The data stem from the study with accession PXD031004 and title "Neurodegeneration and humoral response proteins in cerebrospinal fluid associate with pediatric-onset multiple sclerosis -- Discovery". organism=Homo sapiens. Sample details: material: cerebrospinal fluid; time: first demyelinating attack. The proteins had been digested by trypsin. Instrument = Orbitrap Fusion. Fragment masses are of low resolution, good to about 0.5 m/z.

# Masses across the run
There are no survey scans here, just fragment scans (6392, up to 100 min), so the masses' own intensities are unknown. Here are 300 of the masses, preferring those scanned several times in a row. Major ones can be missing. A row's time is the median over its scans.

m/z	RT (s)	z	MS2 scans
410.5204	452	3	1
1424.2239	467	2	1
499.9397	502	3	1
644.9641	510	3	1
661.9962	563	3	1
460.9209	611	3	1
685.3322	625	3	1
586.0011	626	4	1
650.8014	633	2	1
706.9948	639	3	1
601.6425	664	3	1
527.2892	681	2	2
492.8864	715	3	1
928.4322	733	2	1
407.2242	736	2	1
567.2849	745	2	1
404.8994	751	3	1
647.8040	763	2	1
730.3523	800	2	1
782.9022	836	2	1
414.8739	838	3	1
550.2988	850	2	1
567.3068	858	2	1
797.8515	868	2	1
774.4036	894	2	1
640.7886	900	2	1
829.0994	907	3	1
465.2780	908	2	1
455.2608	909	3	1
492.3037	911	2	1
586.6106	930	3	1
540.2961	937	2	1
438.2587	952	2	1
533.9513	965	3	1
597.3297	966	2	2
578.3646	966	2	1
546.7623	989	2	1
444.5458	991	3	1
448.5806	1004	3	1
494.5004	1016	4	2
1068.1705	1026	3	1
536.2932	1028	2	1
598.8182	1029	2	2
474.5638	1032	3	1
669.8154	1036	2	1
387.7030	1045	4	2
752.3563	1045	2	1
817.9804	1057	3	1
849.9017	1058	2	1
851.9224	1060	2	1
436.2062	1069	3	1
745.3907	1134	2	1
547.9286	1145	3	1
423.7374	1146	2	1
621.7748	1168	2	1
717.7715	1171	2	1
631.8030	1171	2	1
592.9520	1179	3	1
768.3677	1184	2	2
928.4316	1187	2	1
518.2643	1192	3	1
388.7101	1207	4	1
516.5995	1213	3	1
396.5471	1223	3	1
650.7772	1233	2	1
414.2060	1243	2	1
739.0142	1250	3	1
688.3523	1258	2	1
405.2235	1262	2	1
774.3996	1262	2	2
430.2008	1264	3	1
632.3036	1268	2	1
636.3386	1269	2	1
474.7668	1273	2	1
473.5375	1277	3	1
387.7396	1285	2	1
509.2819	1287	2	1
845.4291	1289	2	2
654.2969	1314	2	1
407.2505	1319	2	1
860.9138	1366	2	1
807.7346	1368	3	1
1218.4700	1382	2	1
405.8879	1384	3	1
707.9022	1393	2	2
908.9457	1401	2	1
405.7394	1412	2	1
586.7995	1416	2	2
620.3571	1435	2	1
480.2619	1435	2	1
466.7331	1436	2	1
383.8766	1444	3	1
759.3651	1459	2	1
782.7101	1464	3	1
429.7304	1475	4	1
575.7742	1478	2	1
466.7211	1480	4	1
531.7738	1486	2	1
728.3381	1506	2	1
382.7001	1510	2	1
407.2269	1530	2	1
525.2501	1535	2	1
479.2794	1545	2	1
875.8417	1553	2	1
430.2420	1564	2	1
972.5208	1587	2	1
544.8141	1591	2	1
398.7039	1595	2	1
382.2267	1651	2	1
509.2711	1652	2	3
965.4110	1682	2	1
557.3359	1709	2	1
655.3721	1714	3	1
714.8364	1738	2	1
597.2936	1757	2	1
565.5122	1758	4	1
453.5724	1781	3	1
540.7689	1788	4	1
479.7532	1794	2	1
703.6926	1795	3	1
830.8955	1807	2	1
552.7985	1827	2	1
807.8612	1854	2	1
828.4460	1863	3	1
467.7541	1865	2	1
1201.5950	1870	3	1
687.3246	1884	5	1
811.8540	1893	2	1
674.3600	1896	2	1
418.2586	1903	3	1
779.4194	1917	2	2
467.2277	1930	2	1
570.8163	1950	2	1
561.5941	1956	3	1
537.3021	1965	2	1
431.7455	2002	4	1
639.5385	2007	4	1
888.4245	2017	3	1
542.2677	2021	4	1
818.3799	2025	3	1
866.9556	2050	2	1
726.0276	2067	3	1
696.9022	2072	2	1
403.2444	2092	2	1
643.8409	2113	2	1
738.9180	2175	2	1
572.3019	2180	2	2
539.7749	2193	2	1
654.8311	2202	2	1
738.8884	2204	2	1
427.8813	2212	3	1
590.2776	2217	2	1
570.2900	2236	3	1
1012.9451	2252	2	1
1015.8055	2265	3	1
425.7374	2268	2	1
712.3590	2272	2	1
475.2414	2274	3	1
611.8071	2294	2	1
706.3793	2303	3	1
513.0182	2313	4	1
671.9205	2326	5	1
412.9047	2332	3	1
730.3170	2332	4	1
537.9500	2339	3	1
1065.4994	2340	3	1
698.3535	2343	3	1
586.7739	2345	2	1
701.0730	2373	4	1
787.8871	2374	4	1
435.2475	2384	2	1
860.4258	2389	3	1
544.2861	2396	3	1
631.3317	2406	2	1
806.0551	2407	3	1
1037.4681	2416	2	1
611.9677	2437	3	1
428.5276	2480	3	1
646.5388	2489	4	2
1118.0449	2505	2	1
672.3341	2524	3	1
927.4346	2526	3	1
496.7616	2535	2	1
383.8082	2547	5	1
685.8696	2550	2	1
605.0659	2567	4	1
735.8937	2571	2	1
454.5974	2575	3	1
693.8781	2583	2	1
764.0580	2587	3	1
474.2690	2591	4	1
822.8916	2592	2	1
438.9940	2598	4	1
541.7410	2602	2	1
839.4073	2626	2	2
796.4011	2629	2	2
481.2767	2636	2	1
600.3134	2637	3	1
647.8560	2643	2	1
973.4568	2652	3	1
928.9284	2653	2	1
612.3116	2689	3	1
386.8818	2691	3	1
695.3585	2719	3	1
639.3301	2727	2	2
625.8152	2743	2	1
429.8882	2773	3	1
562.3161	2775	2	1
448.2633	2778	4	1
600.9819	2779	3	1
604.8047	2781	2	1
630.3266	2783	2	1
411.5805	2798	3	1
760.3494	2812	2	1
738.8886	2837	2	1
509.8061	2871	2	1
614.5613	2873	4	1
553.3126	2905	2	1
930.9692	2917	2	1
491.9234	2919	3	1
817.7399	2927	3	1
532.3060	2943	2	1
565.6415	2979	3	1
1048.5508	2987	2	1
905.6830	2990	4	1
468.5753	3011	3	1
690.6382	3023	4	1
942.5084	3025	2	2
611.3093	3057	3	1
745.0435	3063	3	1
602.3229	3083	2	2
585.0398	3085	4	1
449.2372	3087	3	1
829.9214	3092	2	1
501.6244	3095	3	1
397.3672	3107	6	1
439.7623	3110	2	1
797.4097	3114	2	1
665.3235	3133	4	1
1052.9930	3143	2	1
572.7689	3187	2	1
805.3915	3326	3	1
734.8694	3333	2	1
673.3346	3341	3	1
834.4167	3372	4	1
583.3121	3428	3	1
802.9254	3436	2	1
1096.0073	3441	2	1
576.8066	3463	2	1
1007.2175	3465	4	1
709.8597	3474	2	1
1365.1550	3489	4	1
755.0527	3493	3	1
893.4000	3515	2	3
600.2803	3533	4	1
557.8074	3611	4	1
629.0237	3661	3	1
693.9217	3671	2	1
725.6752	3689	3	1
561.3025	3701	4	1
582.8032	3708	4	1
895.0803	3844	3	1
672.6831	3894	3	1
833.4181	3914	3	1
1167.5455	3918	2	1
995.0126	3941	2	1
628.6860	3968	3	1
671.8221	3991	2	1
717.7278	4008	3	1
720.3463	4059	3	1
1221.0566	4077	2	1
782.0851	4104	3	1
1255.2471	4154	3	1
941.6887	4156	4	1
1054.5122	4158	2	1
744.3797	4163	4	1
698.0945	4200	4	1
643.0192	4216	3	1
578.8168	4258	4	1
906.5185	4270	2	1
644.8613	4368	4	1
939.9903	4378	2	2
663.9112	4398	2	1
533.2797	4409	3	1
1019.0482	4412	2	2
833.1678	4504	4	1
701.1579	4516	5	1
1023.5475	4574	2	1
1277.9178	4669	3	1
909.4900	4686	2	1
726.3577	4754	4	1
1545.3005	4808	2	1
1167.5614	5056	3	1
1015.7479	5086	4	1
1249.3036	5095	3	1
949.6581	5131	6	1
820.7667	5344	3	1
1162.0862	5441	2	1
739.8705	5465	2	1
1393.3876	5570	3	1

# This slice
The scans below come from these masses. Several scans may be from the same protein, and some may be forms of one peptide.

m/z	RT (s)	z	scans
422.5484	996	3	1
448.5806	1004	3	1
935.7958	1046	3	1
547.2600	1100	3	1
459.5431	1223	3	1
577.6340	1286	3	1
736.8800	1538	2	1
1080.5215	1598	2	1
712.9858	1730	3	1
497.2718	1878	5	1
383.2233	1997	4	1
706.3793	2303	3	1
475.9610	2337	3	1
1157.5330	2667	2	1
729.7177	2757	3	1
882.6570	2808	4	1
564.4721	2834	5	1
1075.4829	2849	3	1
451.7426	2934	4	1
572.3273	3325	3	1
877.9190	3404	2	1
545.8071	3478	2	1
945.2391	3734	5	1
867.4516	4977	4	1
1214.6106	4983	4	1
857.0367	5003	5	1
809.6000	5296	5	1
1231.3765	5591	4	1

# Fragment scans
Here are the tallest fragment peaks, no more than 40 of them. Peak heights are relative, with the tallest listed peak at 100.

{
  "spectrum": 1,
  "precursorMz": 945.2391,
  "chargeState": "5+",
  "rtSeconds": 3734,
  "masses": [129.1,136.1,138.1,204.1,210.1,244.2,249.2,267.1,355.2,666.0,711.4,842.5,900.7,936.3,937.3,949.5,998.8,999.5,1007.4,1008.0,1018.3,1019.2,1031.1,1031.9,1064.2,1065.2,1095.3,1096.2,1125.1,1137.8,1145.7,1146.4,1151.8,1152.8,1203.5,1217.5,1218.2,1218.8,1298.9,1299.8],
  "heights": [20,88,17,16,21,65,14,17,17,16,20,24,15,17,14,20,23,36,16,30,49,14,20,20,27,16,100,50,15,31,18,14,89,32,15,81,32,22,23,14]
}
Candidate sequences:
1. TNTFRPTMPEEVTRPNYPGIMYLQSDFDLGC[+57.0215]TC[+57.0215]DDKVEPK (prob. 90%)
Matched peaks:
y2: 244.2
y12++: 711.4
y14++: 842.5
y17++: 1007.4
y18++: 1064.2
y19++: 1145.7
b8: 949.5
b16++: 936.3
b17++: 1018.3
b19++: 1095.3
b20++: 1151.8
b21++: 1217.5
b22++: 1298.9
y1-H2O: 129.1
y3-H2O: 355.2
imm. Y: 136.1

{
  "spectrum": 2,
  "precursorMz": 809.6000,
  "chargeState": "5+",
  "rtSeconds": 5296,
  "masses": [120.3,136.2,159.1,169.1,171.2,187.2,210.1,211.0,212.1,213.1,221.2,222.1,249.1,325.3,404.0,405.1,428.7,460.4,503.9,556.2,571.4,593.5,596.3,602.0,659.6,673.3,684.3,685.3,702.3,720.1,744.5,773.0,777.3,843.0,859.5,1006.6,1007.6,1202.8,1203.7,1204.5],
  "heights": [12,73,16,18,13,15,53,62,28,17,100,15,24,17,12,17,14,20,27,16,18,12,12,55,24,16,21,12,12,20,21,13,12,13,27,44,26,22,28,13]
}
Candidate sequences:
1. TFPNLYTLATGLYPESHGIVGNSMYDPVFDATFHLR (prob. 90%)
Matched peaks:
y5: 673.3
y6: 744.5
y7: 859.5
y8: 1006.6
y8++: 503.9
y10: 1202.8
y10++: 602.0
y11++: 659.6
b2: 249.1
b4: 460.4
a2: 221.2
imm. F: 120.3
imm. Y: 136.2
y8 M+1: 1007.6

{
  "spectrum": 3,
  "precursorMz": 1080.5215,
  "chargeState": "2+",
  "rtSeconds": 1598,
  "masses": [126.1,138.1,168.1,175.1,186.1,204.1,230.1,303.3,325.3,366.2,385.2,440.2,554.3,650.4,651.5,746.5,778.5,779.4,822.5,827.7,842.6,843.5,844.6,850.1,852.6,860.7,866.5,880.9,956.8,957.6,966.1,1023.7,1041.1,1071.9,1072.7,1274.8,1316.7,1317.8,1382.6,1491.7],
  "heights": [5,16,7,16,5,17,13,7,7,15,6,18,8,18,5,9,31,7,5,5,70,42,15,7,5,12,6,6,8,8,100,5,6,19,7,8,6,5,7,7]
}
Candidate sequences:
1. TQPNLDNCPFHDQPHLKR (prob. 99%)
Matched peaks:
y1: 175.1
y2: 303.3
y5: 650.4
y6: 778.5
y10: 1274.8
y12: 1491.7
y12++: 746.5
y14++: 860.7
y16++: 966.1
b2: 230.1
b5: 554.3
b12: 1382.6
y6 M+1: 779.4

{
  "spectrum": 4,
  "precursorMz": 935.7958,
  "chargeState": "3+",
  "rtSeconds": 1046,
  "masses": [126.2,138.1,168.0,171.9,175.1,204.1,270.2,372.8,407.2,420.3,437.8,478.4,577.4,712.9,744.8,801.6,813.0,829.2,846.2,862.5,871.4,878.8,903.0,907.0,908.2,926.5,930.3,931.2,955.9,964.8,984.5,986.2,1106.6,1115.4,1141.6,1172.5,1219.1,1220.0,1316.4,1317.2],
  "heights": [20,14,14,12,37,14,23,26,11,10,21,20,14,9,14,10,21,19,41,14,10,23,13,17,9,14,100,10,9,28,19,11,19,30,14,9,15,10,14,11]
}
Candidate sequences:
1. AVVVHAGEDDLGRGGNQASVENGNAGRR (prob. 90%)
Matched peaks:
y1: 175.1
y7++: 372.8
y18++: 907.0
y19++: 964.8
y22++: 1115.4
y24++: 1219.1
y25+++: 846.2
b3: 270.2
b6: 577.4
b11: 1106.6
b27++: 1316.4
y23-H2O++: 1141.6

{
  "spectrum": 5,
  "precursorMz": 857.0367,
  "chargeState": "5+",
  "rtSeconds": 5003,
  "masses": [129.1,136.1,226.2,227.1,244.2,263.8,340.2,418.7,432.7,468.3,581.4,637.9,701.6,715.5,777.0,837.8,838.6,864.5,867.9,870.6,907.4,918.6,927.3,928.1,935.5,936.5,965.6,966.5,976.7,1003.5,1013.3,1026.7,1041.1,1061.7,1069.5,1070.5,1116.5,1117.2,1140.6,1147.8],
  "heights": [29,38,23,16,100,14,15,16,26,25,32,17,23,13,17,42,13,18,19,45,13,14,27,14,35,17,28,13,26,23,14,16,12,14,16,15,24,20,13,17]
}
Candidate sequences:
1. KILPEEEEYALSGWNLNNMPVLEQSVLAHINVDISGMK (prob. 90%)
Matched peaks:
y9: 976.7
b5: 581.4
b19++: 1116.5
b30+++: 1140.6
y1-H2O: 129.1
imm. Y: 136.1

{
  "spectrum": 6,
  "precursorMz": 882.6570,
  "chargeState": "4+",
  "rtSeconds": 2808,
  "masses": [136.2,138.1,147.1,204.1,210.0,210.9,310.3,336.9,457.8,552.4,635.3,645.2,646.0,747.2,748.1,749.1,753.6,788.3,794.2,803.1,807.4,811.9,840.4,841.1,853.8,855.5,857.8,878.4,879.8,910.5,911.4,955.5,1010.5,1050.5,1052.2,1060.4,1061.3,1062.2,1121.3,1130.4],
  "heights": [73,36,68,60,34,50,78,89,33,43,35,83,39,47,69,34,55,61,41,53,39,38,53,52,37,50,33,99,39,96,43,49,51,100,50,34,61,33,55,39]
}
Candidate sequences:
1. FRRPDIQYPDATDEDITSHMESEELNGAYK (prob. 90%)
Matched peaks:
y1: 147.1
y2: 310.3
y5: 552.4
y9: 1010.5
b5++: 336.9
b15++: 910.5
b18++: 1061.3
b19+++: 753.6
b21+++: 840.4
b24+++: 955.5
b16+++ or b10++: 645.2
p-H2O++++: 878.4
imm. Y: 136.2

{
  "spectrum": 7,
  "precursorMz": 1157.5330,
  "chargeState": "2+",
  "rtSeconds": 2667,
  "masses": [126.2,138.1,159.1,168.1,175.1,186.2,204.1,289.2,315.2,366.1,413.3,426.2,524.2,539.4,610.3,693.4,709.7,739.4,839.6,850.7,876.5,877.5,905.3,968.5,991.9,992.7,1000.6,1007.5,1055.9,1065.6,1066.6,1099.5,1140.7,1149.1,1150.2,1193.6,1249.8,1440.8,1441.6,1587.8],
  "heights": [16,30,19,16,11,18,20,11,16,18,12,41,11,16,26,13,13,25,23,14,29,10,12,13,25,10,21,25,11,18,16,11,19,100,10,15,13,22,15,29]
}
Candidate sequences:
1. WQQGNIFSC[+57.0215]SVMHEALHNR (prob. 99%)
Matched peaks:
y1: 175.1
y2: 289.2
y3: 426.2
y4: 539.4
y5: 610.3
y6: 739.4
y7: 876.5
y8: 1007.5
y10: 1193.6
y12: 1440.8
y13: 1587.8
y17++: 1000.6
b2: 315.2
y7 M+1: 877.5

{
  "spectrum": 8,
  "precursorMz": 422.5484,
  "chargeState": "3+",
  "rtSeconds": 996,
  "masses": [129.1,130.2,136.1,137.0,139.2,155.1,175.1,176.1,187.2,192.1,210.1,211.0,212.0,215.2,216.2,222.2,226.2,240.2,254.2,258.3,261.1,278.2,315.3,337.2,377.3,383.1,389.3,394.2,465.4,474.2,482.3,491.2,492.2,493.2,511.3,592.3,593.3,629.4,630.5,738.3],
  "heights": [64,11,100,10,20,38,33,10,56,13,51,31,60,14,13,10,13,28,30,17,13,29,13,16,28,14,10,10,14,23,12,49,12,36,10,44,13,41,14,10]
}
Candidate sequences:
1. EKPGVYTNVCR (prob. 99%)
Matched peaks:
y1: 175.1
y2: 278.2
y3: 377.3
y4: 491.2
y5: 592.3
b2: 258.3
b5: 511.3
y2-NH3: 261.1
y4-NH3: 474.2
y6-NH3: 738.3
b2-H2O: 240.2
b3-H2O: 337.2
b4-H2O: 394.2
imm. Y: 136.1
y4 M+1: 492.2
y5 M+1: 593.3

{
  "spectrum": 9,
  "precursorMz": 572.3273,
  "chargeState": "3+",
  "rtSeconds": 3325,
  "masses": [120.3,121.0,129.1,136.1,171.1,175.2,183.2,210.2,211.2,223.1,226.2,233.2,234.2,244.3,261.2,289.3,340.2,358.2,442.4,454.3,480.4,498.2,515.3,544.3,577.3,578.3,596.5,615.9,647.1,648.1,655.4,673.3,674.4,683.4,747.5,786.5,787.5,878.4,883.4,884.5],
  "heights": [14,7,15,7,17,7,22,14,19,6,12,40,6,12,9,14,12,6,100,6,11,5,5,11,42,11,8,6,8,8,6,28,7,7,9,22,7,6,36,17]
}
Candidate sequences:
1. LGAPASKLVMGIPTFGR (prob. 90%)
Matched peaks:
y1: 175.2
y4: 480.4
y5: 577.3
y5++: 289.3
y7: 747.5
y8: 878.4
b2: 171.1
y6-NH3: 673.3
imm. F: 120.3
y5 M+1: 578.3
y6-NH3 M+1: 674.4

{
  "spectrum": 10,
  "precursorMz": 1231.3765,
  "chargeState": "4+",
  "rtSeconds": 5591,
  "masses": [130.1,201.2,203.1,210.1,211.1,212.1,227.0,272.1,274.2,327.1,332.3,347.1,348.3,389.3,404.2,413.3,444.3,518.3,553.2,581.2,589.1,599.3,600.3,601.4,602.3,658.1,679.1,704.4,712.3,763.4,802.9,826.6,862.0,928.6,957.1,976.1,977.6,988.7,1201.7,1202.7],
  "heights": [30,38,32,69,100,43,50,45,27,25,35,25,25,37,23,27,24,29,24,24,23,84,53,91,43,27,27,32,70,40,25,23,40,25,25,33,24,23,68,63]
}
Candidate sequences:
1. EAIRERYGLLPYWYSLFYHAHVASQPVM[+15.9949]RPLWVEFPDELK (prob. 55%)
Matched peaks:
y3: 389.3
y5: 601.4
b2: 201.2
b5: 599.3
b10: 1201.7
y1-NH3: 130.1
y5 M+1: 602.3
b10 M+1: 1202.7

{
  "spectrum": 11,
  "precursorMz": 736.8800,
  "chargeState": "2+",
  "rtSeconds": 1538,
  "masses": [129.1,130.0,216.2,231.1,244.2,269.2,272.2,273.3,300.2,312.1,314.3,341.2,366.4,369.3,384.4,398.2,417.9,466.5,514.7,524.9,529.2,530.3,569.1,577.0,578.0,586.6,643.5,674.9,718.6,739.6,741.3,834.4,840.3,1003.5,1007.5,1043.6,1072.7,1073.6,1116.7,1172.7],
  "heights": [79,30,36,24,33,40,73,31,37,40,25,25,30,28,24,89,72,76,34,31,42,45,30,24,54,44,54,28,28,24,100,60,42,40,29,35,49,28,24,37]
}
Candidate sequences:
1. TGLPTVPSSAYSHR (prob. 90%)
Matched peaks:
y2: 312.1
y9: 1003.5
b3: 272.2
b4: 369.3
b6: 569.1
b9: 840.3
a3: 244.2
a4: 341.2

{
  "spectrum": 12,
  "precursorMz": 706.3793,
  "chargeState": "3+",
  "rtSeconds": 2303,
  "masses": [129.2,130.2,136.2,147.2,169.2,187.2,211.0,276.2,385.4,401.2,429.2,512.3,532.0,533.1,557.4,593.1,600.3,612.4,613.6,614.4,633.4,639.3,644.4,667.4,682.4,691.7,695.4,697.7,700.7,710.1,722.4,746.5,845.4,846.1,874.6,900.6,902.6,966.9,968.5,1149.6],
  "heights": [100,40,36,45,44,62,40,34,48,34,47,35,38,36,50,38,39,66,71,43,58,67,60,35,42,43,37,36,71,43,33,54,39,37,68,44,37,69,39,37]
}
Candidate sequences:
1. GQKDNRPGDKFQLTFPLR (prob. 99%)
Matched peaks:
y3: 385.4
y5: 633.4
y6: 746.5
y7: 874.6
y9: 1149.6
y12++: 710.1
y14++: 845.4
y15++: 902.6
y16++: 966.9
b4: 429.2
b9: 968.5
p-H2O+++: 700.7

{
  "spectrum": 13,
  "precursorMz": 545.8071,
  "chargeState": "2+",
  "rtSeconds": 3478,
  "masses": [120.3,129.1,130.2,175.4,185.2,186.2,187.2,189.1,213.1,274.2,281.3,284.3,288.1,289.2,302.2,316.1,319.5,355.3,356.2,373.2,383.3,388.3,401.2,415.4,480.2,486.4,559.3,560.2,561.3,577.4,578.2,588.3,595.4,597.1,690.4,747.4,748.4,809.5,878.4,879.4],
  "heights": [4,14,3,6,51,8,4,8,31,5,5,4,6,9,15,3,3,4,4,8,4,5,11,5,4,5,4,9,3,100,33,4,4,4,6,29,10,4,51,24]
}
Against scan 9, this peptide measures about 624.36 Da lighter. The peaks in common include scan 9's y4, y5, y5++, y7 and y8.
Candidate sequences:
1. LVMGIPTFGR (prob. 99%)
Matched peaks:
y4: 480.2
y5: 577.4
y5++: 289.2
y6: 690.4
y7: 747.4
y8: 878.4
b2: 213.1
b4: 401.2
y5-H2O: 559.3
y5-NH3: 560.2
b4-H2O: 383.3
a2: 185.2
a4: 373.2
a5: 486.4
y5-NH3 M+1: 561.3
y5 M+1: 578.2
y7 M+1: 748.4
y8 M+1: 879.4

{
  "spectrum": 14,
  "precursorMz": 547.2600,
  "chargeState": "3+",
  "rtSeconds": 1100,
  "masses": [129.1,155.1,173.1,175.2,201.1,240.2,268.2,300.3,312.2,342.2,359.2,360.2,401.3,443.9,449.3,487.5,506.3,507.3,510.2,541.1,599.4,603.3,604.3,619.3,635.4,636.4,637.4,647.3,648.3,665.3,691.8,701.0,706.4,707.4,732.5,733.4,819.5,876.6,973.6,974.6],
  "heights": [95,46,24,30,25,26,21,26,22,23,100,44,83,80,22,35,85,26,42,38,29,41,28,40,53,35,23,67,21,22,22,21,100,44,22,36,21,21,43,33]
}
Candidate sequences:
1. KEMEERMSLEETK (prob. 90%)
Matched peaks:
y4: 506.3
y5: 619.3
y6: 706.4
y11++: 691.8
b5: 647.3
b7+++: 312.2
y1-H2O: 129.1
y7-H2O: 819.5
b2-H2O: 240.2
y4 M+1: 507.3
b5 M+1: 648.3
y6 M+1: 707.4

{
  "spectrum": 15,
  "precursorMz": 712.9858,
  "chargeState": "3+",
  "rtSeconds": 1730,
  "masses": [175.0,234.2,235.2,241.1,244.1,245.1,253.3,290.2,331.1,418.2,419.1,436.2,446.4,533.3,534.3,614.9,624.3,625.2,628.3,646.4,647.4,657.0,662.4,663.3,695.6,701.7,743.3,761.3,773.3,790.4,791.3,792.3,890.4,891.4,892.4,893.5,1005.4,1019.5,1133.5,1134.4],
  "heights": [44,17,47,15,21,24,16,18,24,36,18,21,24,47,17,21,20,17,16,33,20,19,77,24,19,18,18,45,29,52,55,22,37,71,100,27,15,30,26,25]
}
Candidate sequences:
1. ESRGRASM[+15.9949]ADGDLEPEEGSK (prob. 90%)
Matched peaks:
y2: 234.2
y6: 646.4
b8: 891.4
b8++: 446.4
y6-H2O: 628.3
y12-H2O++: 614.9

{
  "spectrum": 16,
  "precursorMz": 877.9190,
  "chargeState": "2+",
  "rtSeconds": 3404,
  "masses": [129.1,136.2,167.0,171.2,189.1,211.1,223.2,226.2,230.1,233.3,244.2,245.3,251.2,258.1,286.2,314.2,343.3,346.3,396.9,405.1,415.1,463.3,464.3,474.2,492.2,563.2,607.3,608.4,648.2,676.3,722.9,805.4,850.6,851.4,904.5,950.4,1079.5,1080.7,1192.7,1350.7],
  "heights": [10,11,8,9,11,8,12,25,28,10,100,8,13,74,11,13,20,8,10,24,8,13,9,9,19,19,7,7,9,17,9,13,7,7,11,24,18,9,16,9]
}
Candidate sequences:
1. GERELPNSHSMIC[+57.0215]PK (prob. 85%)
Matched peaks:
y2: 244.2
y5: 648.2
b3: 343.3
b12++: 676.3
y1-H2O: 129.1
y2-H2O: 226.2

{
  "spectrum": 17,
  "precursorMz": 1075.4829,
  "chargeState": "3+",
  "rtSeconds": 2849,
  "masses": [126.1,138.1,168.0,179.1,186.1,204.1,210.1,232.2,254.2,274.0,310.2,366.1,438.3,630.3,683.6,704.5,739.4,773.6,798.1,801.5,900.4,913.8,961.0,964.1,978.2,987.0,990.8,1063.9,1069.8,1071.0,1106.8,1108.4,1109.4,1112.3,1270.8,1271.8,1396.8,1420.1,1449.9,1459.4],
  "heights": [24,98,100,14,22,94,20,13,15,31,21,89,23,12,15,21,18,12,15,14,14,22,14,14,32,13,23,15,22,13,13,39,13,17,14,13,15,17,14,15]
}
Candidate sequences:
1. RPDIQYPDATDEDITSHMESEELNGAYK (prob. 90%)
Matched peaks:
y2: 310.2
y4: 438.3
y11: 1270.8
y12++: 704.5
y14++: 798.1
b2: 254.2
b6: 773.6
b17++: 978.2
b19++: 1108.4
b19+++: 739.4
b16-H2O++: 900.4
p-H2O+++: 1069.8
y11 M+1: 1271.8

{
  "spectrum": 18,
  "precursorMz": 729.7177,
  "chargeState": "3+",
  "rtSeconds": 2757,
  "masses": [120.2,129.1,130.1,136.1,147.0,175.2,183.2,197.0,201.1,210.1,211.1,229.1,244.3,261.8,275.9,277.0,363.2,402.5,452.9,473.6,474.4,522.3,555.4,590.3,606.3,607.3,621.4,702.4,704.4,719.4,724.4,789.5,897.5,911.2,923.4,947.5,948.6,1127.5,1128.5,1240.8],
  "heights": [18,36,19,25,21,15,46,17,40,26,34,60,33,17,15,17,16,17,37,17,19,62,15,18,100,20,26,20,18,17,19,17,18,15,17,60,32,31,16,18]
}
Candidate sequences:
1. GFPRPLENSEIPMIPGAHPK (prob. 90%)
Matched peaks:
y1: 147.0
y2: 244.3
y6: 606.3
y7: 719.4
y9: 947.5
y9++: 474.4
b5: 555.4
b10: 1127.5
b11: 1240.8
y1-H2O: 129.1
y3-H2O: 363.2
y7-NH3: 702.4
imm. F: 120.2
y6 M+1: 607.3
y9 M+1: 948.6
b10 M+1: 1128.5

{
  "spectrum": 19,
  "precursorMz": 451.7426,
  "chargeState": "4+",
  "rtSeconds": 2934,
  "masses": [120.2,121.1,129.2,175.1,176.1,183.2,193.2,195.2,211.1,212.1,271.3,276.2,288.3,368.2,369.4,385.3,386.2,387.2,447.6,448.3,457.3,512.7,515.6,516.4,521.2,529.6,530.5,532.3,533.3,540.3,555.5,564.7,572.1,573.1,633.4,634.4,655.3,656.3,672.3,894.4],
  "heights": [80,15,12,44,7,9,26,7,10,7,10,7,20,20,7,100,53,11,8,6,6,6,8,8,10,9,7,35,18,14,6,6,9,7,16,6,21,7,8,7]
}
Compared with scan 12, this peptide measures about 313.17 Da lighter. The peaks in common include that scan's y3 and y5. Moved by the same mass: scan 12's b9 to 655.3 (b6 here).
Candidate sequences:
1. DNRPGDKFQLTFPLR (prob. 99%)
Matched peaks:
y1: 175.1
y2: 288.3
y3: 385.3
y3++: 193.2
y4: 532.3
y5: 633.4
b5: 540.3
b6: 655.3
b9++: 529.6
y3-NH3 or b3-H2O: 368.2
imm. F: 120.2
y5 M+1: 634.4
b6 M+1: 656.3

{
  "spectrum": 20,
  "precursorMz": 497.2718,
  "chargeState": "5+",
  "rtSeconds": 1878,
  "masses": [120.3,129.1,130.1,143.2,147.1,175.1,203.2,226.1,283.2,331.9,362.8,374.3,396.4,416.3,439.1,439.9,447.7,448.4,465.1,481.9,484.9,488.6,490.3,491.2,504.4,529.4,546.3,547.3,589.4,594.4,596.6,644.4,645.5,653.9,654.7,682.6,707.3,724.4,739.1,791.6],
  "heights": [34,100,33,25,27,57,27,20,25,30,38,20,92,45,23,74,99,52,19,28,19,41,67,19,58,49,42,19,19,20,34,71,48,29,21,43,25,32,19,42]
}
Candidate sequences:
1. M[+15.9949]DTVTMKALALLADLHPSVRQR (prob. 30%)
2. MDTVTM[+15.9949]KALALLADLHPSVRQR (prob. 15%)
Matched peaks, taking the likeliest candidate:
y1: 175.1
y19+++: 707.3
b8++: 447.7
b9++: 504.4
b11++: 596.6

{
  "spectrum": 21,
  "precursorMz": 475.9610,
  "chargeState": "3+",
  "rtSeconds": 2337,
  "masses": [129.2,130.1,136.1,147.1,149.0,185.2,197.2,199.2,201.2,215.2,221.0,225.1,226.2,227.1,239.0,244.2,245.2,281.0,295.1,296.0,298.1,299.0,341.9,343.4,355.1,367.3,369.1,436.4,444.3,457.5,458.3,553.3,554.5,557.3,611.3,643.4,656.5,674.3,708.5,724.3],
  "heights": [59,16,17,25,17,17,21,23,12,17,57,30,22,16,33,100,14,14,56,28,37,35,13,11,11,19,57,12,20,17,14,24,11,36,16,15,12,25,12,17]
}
Candidate sequences:
1. ELKTVQAVLTVPK (prob. 99%)
Matched peaks:
y1: 147.1
y2: 244.2
y4: 444.3
y5: 557.3
y6: 656.5
y1-H2O: 129.2
b2-H2O: 225.1
b5-H2O: 553.3
a2: 215.2
y3 or a3: 343.4
b5-H2O M+1: 554.5

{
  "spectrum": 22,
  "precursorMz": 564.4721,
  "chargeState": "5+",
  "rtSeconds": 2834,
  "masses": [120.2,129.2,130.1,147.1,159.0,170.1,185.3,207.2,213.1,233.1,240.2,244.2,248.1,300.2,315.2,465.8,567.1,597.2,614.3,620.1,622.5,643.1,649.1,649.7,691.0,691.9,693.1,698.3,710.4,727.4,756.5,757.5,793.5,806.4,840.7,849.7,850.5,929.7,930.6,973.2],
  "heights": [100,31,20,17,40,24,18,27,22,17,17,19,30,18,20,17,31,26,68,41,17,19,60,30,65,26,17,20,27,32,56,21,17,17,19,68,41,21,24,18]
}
Against scan 7, this peptide measures about 504.27 Da heavier. Recurring here: scan 7's b2. Shifted by that mass: that scan's y2 to 793.5 (y6 here), y3 to 930.6 (y7 here).
Candidate sequences:
1. WQQGNIFSC[+57.0215]SVMHEALHNRFTQK (prob. 99%)
Matched peaks:
y1: 147.1
y6: 793.5
y7: 930.6
y7++: 465.8
y10++: 622.5
y11++: 691.0
y12++: 756.5
y14++: 849.7
y14+++: 567.1
y15++: 929.7
y15+++: 620.1
y16++: 973.2
y16+++: 649.1
y17+++: 698.3
b2: 315.2
b5: 614.3
b6: 727.4
y1-H2O: 129.2
y14-H2O++: 840.7
b5-NH3: 597.2
b6-NH3: 710.4
imm. F: 120.2
imm. W: 159.0

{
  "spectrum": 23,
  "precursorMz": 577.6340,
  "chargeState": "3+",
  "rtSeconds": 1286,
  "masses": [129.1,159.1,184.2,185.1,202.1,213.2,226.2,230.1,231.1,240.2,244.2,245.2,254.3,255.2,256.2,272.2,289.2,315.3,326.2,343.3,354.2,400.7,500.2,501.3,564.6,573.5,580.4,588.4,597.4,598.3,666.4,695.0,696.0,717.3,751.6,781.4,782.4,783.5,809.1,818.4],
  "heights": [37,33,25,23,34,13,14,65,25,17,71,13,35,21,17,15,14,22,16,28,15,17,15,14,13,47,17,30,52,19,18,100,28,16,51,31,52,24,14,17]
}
Candidate sequences:
1. NDLGWYQ[+0.9840]QKPGKAPK (prob. 55%)
2. NDLGWYQQ[+0.9840]KPGKAPK (prob. 40%)
Matched peaks, taking the likeliest candidate:
y2: 244.2
y3: 315.3
y6: 597.4
y10++: 573.5
y11++: 666.4
y12++: 695.0
y13++: 751.6
y14++: 809.1
b2: 230.1
b3: 343.3
y1-H2O: 129.1
y2-H2O: 226.2
y6-NH3: 580.4
b3-NH3: 326.2
a2: 202.1
imm. W: 159.1
y6 M+1: 598.3

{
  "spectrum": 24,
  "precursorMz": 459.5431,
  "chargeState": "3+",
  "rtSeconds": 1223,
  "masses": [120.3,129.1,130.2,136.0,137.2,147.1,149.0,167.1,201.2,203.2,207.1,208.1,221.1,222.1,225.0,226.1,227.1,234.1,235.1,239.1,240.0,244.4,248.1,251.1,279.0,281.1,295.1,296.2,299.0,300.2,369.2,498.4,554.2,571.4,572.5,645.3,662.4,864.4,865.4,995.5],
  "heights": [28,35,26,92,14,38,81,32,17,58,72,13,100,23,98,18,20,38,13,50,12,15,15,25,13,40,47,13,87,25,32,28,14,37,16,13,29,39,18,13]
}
Candidate sequences:
1. AYFMSDTREEK (prob. 99%)
Matched peaks:
y1: 147.1
y3++: 203.2
y4++: 281.1
y5: 662.4
y7: 864.4
y8: 995.5
y8++: 498.4
y1-H2O: 129.1
a2: 207.1
imm. F: 120.3
imm. Y: 136.0
y7 M+1: 865.4

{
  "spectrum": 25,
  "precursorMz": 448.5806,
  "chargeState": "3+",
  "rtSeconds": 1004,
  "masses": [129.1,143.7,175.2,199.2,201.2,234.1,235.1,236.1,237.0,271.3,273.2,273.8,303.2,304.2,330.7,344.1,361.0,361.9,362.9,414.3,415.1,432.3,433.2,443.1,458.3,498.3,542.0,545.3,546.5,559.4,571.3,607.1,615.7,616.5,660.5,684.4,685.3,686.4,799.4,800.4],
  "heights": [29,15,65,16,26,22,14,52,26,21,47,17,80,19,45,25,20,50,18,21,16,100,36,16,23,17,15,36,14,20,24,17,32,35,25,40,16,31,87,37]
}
Candidate sequences:
1. LLRDADDLQ[+0.9840]KR (prob. 98%)
Matched peaks:
y1: 175.2
y2: 303.2
y3: 432.3
y4: 545.3
y4++: 273.2
y5: 660.5
y5++: 330.7
y9++: 559.4
y10++: 615.7
b4: 498.3
b6: 684.4
b7: 799.4
y3-H2O: 414.3
y10-H2O++: 607.1
a2: 199.2
y3 M+1: 433.2
y4 M+1: 546.5
b6 M+1: 685.3
b7 M+1: 800.4

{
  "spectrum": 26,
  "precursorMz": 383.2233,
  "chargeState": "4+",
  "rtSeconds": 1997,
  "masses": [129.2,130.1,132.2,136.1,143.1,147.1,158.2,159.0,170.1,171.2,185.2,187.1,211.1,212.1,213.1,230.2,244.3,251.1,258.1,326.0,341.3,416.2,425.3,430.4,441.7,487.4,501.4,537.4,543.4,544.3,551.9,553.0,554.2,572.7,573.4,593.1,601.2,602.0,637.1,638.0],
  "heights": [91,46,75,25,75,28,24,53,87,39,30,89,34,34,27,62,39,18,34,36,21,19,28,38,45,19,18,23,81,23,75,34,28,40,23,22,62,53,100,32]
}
Candidate sequences:
1. QEMVIEVKAIGGKK (prob. 40%)
Matched peaks:
y1: 147.1
y6: 573.4
y12++: 637.1
y12+++: 425.3
b2: 258.1
b5: 601.2
y1-H2O: 129.2
a2: 230.2

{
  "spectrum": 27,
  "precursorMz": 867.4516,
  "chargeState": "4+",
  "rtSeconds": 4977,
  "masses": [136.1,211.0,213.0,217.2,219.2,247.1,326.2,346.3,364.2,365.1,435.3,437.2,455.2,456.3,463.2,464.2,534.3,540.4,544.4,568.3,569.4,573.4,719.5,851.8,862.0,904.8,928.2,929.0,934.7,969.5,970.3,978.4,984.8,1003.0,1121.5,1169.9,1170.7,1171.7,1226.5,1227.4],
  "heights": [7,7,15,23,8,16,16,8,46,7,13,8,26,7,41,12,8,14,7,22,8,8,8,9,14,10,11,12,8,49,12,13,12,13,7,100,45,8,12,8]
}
Candidate sequences:
1. SEFVVPDLELPSWLTTGNYRIESVLSSSGKR (prob. 90%)
Matched peaks:
y5: 534.3
y17++: 928.2
y21++: 1169.9
y26+++: 969.5
b2: 217.2
b3: 364.2
b4: 463.2
b3-H2O: 346.3
b5-H2O: 544.4
y18++ or b18-H2O++: 984.8
y22++ or b11: 1226.5
imm. Y: 136.1
b3 M+1: 365.1
b4 M+1: 464.2

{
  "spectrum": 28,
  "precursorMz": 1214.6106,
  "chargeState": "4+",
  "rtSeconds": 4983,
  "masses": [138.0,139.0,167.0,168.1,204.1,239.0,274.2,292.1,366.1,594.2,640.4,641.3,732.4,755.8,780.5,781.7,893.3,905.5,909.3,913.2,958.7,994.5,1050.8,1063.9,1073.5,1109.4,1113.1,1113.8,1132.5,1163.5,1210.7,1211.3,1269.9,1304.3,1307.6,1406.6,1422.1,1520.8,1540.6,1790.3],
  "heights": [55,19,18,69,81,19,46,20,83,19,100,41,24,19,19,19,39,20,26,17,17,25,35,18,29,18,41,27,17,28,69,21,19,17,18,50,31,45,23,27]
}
Candidate sequences:
1. DQDC[+57.0215]LLPVEEAGIIWDSVC[+57.0215]FFFLLLQRRVFLSHYYLHVR isolated at M+1 (prob. 10%)
2. DQDC[+57.0215]LLPVEEAGIIWDSVC[+57.0215]FFFLLLQ[+0.9840]RRVFLSHYYLHVR (prob. 10%)
3. DQ[+0.9840]DC[+57.0215]LLPVEEAGIIWDSVC[+57.0215]FFFLLLQRRVFLSHYYLHVR (prob. 5%)
Matched peaks, taking the likeliest candidate:
y2: 274.2
y9++: 594.2
y16++: 1050.8

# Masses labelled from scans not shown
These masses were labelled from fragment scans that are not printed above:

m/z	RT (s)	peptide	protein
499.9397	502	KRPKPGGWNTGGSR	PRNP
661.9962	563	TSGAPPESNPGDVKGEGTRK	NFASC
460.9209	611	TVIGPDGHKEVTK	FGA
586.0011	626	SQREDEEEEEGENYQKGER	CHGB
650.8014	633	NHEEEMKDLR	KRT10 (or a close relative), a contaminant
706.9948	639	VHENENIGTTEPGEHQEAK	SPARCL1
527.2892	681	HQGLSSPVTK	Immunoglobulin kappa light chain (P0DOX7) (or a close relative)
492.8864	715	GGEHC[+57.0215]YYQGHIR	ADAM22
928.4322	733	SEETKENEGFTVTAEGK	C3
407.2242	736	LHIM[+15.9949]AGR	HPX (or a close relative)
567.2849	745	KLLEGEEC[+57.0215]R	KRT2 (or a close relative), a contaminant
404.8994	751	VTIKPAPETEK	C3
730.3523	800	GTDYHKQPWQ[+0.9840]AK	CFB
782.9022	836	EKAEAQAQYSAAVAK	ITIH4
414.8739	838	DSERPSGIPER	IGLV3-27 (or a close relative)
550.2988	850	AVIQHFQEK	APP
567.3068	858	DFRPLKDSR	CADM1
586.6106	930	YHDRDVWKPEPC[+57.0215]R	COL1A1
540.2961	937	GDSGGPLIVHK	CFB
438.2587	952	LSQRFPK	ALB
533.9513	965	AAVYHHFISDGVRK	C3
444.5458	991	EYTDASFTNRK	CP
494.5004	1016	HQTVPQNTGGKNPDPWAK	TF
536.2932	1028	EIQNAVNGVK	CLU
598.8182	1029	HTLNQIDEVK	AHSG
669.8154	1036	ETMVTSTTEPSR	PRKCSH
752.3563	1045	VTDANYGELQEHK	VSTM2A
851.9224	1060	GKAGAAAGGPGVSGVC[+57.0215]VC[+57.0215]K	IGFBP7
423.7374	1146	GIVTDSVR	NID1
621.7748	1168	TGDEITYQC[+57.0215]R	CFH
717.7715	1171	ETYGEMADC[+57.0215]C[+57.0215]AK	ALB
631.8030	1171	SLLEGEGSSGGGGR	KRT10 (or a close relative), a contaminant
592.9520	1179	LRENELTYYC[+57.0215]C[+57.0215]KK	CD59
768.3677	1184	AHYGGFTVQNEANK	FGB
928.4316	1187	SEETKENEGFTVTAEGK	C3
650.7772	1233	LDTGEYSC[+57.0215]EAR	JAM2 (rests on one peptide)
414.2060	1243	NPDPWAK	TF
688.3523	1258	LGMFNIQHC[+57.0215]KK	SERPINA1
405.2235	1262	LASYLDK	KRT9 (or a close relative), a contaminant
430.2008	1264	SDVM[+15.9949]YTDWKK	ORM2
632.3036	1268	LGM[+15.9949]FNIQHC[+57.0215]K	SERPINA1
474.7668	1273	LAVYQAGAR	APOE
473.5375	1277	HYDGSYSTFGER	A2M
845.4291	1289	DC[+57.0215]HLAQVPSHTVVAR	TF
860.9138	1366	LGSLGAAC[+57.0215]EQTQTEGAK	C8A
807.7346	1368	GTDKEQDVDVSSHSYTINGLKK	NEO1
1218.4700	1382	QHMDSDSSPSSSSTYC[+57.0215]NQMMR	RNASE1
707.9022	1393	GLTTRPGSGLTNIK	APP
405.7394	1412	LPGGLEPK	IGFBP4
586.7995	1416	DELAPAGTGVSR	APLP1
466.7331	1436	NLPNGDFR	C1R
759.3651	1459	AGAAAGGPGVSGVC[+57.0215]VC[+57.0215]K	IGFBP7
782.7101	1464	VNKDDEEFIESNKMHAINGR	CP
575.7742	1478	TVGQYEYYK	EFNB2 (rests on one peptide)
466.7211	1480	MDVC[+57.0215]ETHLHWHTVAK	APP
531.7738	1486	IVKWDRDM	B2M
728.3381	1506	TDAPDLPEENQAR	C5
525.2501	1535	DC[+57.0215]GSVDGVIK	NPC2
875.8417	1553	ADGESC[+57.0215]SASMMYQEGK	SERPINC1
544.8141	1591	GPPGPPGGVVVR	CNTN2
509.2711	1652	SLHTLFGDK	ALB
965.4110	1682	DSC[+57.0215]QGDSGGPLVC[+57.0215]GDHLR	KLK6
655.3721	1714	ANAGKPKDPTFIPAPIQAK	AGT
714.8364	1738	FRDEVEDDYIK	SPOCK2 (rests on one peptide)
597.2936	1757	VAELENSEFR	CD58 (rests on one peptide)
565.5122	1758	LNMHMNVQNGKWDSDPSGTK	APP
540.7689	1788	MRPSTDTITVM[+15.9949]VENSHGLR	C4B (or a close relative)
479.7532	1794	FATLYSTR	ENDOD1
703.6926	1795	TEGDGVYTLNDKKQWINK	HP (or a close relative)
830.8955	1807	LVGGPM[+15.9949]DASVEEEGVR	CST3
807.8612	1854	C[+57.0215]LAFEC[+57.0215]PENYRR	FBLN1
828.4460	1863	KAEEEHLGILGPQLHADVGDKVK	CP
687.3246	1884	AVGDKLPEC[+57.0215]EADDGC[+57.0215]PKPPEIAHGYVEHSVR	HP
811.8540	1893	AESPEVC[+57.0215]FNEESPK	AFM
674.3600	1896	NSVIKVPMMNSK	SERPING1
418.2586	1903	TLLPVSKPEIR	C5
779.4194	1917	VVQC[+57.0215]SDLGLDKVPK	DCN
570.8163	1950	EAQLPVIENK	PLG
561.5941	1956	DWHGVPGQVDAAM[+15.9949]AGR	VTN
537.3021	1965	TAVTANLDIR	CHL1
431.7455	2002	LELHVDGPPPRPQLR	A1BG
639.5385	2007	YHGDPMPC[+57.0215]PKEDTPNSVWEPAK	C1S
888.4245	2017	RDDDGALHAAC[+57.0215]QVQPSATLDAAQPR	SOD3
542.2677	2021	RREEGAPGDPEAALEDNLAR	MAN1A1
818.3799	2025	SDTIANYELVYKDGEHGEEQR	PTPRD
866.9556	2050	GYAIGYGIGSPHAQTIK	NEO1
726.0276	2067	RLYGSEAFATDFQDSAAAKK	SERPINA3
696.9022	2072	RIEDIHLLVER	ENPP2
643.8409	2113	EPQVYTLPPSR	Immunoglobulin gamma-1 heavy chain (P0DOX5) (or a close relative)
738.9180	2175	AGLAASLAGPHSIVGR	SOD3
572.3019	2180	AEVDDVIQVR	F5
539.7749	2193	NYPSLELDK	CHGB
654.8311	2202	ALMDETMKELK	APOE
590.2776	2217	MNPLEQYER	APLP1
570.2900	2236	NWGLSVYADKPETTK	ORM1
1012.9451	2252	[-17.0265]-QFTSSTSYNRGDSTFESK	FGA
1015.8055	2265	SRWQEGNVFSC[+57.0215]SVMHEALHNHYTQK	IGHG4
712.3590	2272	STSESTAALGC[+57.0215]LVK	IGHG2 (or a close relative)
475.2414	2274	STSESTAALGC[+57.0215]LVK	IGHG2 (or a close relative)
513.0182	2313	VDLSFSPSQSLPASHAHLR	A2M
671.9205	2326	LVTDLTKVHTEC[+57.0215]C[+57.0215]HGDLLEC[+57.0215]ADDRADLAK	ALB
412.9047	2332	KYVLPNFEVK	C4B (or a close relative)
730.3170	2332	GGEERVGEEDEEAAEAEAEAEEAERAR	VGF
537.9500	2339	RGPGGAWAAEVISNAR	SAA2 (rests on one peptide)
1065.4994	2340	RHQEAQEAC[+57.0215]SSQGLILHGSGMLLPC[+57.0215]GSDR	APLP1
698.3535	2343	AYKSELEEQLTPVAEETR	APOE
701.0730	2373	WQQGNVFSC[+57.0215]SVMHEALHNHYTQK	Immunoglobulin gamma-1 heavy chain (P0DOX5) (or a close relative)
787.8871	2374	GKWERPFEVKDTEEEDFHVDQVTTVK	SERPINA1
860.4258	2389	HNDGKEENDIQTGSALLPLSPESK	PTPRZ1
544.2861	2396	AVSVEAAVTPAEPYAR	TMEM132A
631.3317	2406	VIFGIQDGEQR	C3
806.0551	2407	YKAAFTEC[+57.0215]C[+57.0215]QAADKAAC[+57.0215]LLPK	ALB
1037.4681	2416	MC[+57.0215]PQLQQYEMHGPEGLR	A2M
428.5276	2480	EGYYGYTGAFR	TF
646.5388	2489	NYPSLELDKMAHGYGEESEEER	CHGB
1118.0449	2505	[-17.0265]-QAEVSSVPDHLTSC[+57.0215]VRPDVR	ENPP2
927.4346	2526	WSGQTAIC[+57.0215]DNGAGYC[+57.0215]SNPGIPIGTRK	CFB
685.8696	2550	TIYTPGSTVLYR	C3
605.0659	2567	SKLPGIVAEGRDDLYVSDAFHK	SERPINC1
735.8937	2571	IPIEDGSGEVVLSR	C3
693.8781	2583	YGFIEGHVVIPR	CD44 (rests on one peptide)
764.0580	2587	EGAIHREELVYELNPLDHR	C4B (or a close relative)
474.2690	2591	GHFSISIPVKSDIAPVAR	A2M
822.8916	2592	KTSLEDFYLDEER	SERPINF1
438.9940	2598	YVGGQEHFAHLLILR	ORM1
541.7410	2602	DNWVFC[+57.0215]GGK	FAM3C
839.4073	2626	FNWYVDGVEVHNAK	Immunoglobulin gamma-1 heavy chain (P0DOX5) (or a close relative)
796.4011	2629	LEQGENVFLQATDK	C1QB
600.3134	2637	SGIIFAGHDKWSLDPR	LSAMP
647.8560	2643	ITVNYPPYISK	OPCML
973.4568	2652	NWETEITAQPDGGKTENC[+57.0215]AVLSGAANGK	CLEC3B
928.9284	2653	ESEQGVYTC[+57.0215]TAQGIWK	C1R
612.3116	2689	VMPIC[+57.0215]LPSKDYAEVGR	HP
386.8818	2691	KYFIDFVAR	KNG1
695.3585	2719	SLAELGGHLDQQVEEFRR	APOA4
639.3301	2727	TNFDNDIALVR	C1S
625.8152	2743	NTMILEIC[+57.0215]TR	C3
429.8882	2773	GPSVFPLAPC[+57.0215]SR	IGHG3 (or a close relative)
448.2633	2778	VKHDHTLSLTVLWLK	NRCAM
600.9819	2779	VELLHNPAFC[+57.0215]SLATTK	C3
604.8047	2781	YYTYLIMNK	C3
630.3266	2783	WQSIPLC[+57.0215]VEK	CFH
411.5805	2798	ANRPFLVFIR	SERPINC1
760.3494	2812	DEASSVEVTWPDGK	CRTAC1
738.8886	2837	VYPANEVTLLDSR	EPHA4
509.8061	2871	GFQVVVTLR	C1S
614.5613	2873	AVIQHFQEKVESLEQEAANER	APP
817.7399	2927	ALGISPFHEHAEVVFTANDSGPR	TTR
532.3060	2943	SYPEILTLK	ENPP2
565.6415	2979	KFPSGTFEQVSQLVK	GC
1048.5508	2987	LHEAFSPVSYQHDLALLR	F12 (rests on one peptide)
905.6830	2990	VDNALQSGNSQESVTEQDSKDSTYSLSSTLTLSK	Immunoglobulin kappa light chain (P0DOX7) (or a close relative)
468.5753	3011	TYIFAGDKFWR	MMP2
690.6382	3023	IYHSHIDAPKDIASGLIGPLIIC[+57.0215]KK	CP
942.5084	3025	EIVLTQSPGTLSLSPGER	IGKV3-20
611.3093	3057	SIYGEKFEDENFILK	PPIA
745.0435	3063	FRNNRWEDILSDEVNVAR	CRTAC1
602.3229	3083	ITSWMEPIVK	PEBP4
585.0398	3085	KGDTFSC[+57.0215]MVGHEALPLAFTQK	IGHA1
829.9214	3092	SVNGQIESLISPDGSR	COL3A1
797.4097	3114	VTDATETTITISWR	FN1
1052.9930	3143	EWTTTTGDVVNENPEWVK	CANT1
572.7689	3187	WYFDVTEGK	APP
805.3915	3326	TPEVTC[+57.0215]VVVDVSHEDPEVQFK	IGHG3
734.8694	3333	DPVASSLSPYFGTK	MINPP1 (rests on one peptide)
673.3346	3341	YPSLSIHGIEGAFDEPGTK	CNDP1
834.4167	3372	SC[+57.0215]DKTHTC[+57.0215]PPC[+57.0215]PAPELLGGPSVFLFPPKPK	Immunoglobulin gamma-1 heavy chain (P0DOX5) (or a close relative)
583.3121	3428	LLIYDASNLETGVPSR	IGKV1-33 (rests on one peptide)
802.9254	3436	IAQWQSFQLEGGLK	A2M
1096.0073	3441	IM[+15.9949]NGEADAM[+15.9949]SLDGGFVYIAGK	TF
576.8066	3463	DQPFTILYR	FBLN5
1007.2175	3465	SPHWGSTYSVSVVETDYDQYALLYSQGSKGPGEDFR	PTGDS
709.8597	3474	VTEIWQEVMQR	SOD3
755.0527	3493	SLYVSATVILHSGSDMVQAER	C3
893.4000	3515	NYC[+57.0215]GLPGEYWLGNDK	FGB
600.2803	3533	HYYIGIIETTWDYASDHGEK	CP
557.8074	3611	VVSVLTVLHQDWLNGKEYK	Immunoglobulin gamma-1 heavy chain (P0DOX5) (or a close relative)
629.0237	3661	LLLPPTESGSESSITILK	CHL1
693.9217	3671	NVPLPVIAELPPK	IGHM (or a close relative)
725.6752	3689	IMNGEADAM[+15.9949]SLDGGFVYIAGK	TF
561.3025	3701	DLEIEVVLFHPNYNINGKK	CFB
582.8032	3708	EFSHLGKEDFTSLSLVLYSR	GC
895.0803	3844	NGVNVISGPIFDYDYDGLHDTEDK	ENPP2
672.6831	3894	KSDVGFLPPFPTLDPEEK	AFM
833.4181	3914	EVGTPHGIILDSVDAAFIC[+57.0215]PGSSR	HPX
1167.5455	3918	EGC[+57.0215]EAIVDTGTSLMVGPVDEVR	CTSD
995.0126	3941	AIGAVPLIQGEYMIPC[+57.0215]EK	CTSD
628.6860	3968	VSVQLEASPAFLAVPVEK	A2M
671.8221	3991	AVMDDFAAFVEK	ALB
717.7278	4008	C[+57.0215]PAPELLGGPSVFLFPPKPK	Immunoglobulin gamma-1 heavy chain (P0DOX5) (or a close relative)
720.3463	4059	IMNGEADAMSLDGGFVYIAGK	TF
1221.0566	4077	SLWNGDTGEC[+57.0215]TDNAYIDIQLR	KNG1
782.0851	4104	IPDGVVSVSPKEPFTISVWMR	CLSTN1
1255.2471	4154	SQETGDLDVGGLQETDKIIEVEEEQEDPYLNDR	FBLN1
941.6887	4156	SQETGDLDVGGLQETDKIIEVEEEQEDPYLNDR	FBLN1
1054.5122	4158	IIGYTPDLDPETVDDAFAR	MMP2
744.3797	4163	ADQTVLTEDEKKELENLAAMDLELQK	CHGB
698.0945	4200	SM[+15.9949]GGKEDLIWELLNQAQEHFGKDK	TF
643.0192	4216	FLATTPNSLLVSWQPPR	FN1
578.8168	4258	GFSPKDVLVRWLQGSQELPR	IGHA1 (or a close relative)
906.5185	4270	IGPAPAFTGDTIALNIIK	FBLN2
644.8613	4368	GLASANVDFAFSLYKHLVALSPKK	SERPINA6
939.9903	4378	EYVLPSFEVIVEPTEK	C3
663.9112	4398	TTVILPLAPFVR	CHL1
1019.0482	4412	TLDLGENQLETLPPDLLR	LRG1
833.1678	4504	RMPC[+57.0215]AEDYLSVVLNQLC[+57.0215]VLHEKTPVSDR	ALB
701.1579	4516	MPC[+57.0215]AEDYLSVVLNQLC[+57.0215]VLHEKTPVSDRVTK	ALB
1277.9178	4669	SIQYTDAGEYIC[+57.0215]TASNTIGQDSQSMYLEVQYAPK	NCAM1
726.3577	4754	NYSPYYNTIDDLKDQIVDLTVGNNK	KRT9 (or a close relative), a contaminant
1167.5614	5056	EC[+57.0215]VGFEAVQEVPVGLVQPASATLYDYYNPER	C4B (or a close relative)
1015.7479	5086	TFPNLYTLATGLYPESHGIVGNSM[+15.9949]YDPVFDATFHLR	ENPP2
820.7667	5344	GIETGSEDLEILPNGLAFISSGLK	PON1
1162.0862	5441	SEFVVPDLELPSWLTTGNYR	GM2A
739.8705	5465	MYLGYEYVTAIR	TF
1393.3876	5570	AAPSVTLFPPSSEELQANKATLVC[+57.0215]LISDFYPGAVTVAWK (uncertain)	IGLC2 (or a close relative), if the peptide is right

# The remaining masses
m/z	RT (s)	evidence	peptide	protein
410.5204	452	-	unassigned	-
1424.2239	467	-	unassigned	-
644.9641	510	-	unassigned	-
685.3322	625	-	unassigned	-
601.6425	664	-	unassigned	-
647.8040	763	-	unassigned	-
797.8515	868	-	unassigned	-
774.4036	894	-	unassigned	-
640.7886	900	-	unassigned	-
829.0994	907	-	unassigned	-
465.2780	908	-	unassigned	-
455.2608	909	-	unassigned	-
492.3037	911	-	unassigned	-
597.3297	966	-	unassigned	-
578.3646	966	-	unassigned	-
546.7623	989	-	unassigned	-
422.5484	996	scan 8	EKPGVYTNVCR	KLK6
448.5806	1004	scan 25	LLRDADDLQ[+0.9840]KR	APOE
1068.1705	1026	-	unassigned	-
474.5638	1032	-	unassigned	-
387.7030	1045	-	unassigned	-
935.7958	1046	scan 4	AVVVHAGEDDLGRGGNQASVENGNAGRR	SOD3
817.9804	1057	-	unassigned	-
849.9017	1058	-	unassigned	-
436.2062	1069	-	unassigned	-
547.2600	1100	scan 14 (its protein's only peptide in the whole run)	KEMEERMSLEETK	GPS2 (rests on one peptide)
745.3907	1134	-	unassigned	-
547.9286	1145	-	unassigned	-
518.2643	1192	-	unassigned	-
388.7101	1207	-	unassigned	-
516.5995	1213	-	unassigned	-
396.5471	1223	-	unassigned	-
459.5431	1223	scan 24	AYFMSDTREEK	CHGB
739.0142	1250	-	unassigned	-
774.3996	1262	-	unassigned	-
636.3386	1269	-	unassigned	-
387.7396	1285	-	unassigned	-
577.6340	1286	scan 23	NDLGWYQ[+0.9840]QKPGKAPK (site uncertain)	IGKV1-17 (or a close relative)
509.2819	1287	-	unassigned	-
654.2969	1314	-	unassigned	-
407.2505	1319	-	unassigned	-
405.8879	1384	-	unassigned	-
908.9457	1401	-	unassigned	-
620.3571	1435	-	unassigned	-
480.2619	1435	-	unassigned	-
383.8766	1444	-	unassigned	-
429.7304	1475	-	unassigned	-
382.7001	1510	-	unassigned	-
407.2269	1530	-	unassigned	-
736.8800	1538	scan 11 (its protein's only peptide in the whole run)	TGLPTVPSSAYSHR	ALMS1 (rests on one peptide)
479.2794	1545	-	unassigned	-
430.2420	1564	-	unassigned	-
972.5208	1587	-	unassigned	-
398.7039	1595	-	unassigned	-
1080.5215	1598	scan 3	TQPNLDNCPFHDQPHLKR	CST3
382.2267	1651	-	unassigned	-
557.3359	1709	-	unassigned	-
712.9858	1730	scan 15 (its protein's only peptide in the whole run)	ESRGRASM[+15.9949]ADGDLEPEEGSK	TTBK1 (rests on one peptide)
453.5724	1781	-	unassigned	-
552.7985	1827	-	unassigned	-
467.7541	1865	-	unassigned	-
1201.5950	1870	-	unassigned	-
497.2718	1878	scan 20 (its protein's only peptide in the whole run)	M[+15.9949]DTVTMKALALLADLHPSVRQR (only a guess)	GPR78, if the peptide is right (rests on one peptide)
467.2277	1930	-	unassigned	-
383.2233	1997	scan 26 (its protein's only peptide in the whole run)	QEMVIEVKAIGGKK (only a guess)	ARHGEF17, if the peptide is right (rests on one peptide)
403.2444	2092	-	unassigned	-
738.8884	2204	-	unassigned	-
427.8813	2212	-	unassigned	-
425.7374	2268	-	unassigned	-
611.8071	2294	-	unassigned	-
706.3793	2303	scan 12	GQKDNRPGDKFQLTFPLR	NPTX1
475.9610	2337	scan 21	ELKTVQAVLTVPK	SERPINF1
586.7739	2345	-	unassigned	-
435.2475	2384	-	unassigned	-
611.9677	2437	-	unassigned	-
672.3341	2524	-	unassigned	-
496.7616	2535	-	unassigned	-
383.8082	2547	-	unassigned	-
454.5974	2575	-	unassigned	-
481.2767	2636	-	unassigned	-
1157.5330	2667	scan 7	WQQGNIFSC[+57.0215]SVMHEALHNR	IGHG3
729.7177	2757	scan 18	GFPRPLENSEIPMIPGAHPK	PRRT3
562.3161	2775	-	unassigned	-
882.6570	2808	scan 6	FRRPDIQYPDATDEDITSHMESEELNGAYK	SPP1
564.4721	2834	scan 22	WQQGNIFSC[+57.0215]SVMHEALHNRFTQK	IGHG3
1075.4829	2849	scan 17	RPDIQYPDATDEDITSHMESEELNGAYK	SPP1
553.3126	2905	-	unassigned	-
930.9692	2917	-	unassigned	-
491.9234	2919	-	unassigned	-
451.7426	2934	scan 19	DNRPGDKFQLTFPLR	NPTX1
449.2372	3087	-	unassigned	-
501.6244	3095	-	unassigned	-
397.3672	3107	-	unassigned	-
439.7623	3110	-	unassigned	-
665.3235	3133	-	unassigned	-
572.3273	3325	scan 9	LGAPASKLVMGIPTFGR	CHI3L1
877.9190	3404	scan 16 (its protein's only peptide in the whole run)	GERELPNSHSMIC[+57.0215]PK	NYAP1 (rests on one peptide)
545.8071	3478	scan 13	LVMGIPTFGR	CHI3L1
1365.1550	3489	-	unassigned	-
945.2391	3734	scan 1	TNTFRPTMPEEVTRPNYPGIMYLQSDFDLGC[+57.0215]TC[+57.0215]DDKVEPK	ENPP2
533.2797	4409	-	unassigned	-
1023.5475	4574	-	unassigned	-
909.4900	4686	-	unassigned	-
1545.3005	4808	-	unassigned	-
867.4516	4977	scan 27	SEFVVPDLELPSWLTTGNYRIESVLSSSGKR	GM2A
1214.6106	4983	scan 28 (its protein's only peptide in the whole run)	DQDC[+57.0215]LLPVEEAGIIWDSVC[+57.0215]FFFLLLQRRVFLSHYYLHVR isolated at M+1 (only a guess)	PIEZO1, if the peptide is right (rests on one peptide)
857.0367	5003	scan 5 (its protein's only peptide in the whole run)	KILPEEEEYALSGWNLNNMPVLEQSVLAHINVDISGMK	KDM5A (rests on one peptide)
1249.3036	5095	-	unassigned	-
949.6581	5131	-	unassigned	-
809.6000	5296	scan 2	TFPNLYTLATGLYPESHGIVGNSMYDPVFDATFHLR	ENPP2
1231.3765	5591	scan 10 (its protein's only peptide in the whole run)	EAIRERYGLLPYWYSLFYHAHVASQPVM[+15.9949]RPLWVEFPDELK (uncertain)	GANC, if the peptide is right (rests on one peptide)

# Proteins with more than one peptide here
- Scans 1 and 2: 2 peptides of Autotaxin (ENPP2, Q13822). These scans cover residues 210-245 and 537-576 of its 863 residues.
- Scans 6 and 17: 2 peptides of Osteopontin (SPP1, P10451). These scans cover residues 174-203 of its 314 residues.
- Scans 7 and 22: 2 peptides of Immunoglobulin heavy constant gamma 3 (IGHG3, P01860). These scans cover residues 347-369 of its 446 residues.
- Scans 9 and 13: 2 peptides of Chitinase-3-like protein 1 (CHI3L1, P36222). These scans cover residues 247-263 of its 383 residues.
- Scans 12 and 19: 2 peptides of Neuronal pentraxin-1 (NPTX1, Q15818). These scans cover residues 218-235 of its 432 residues.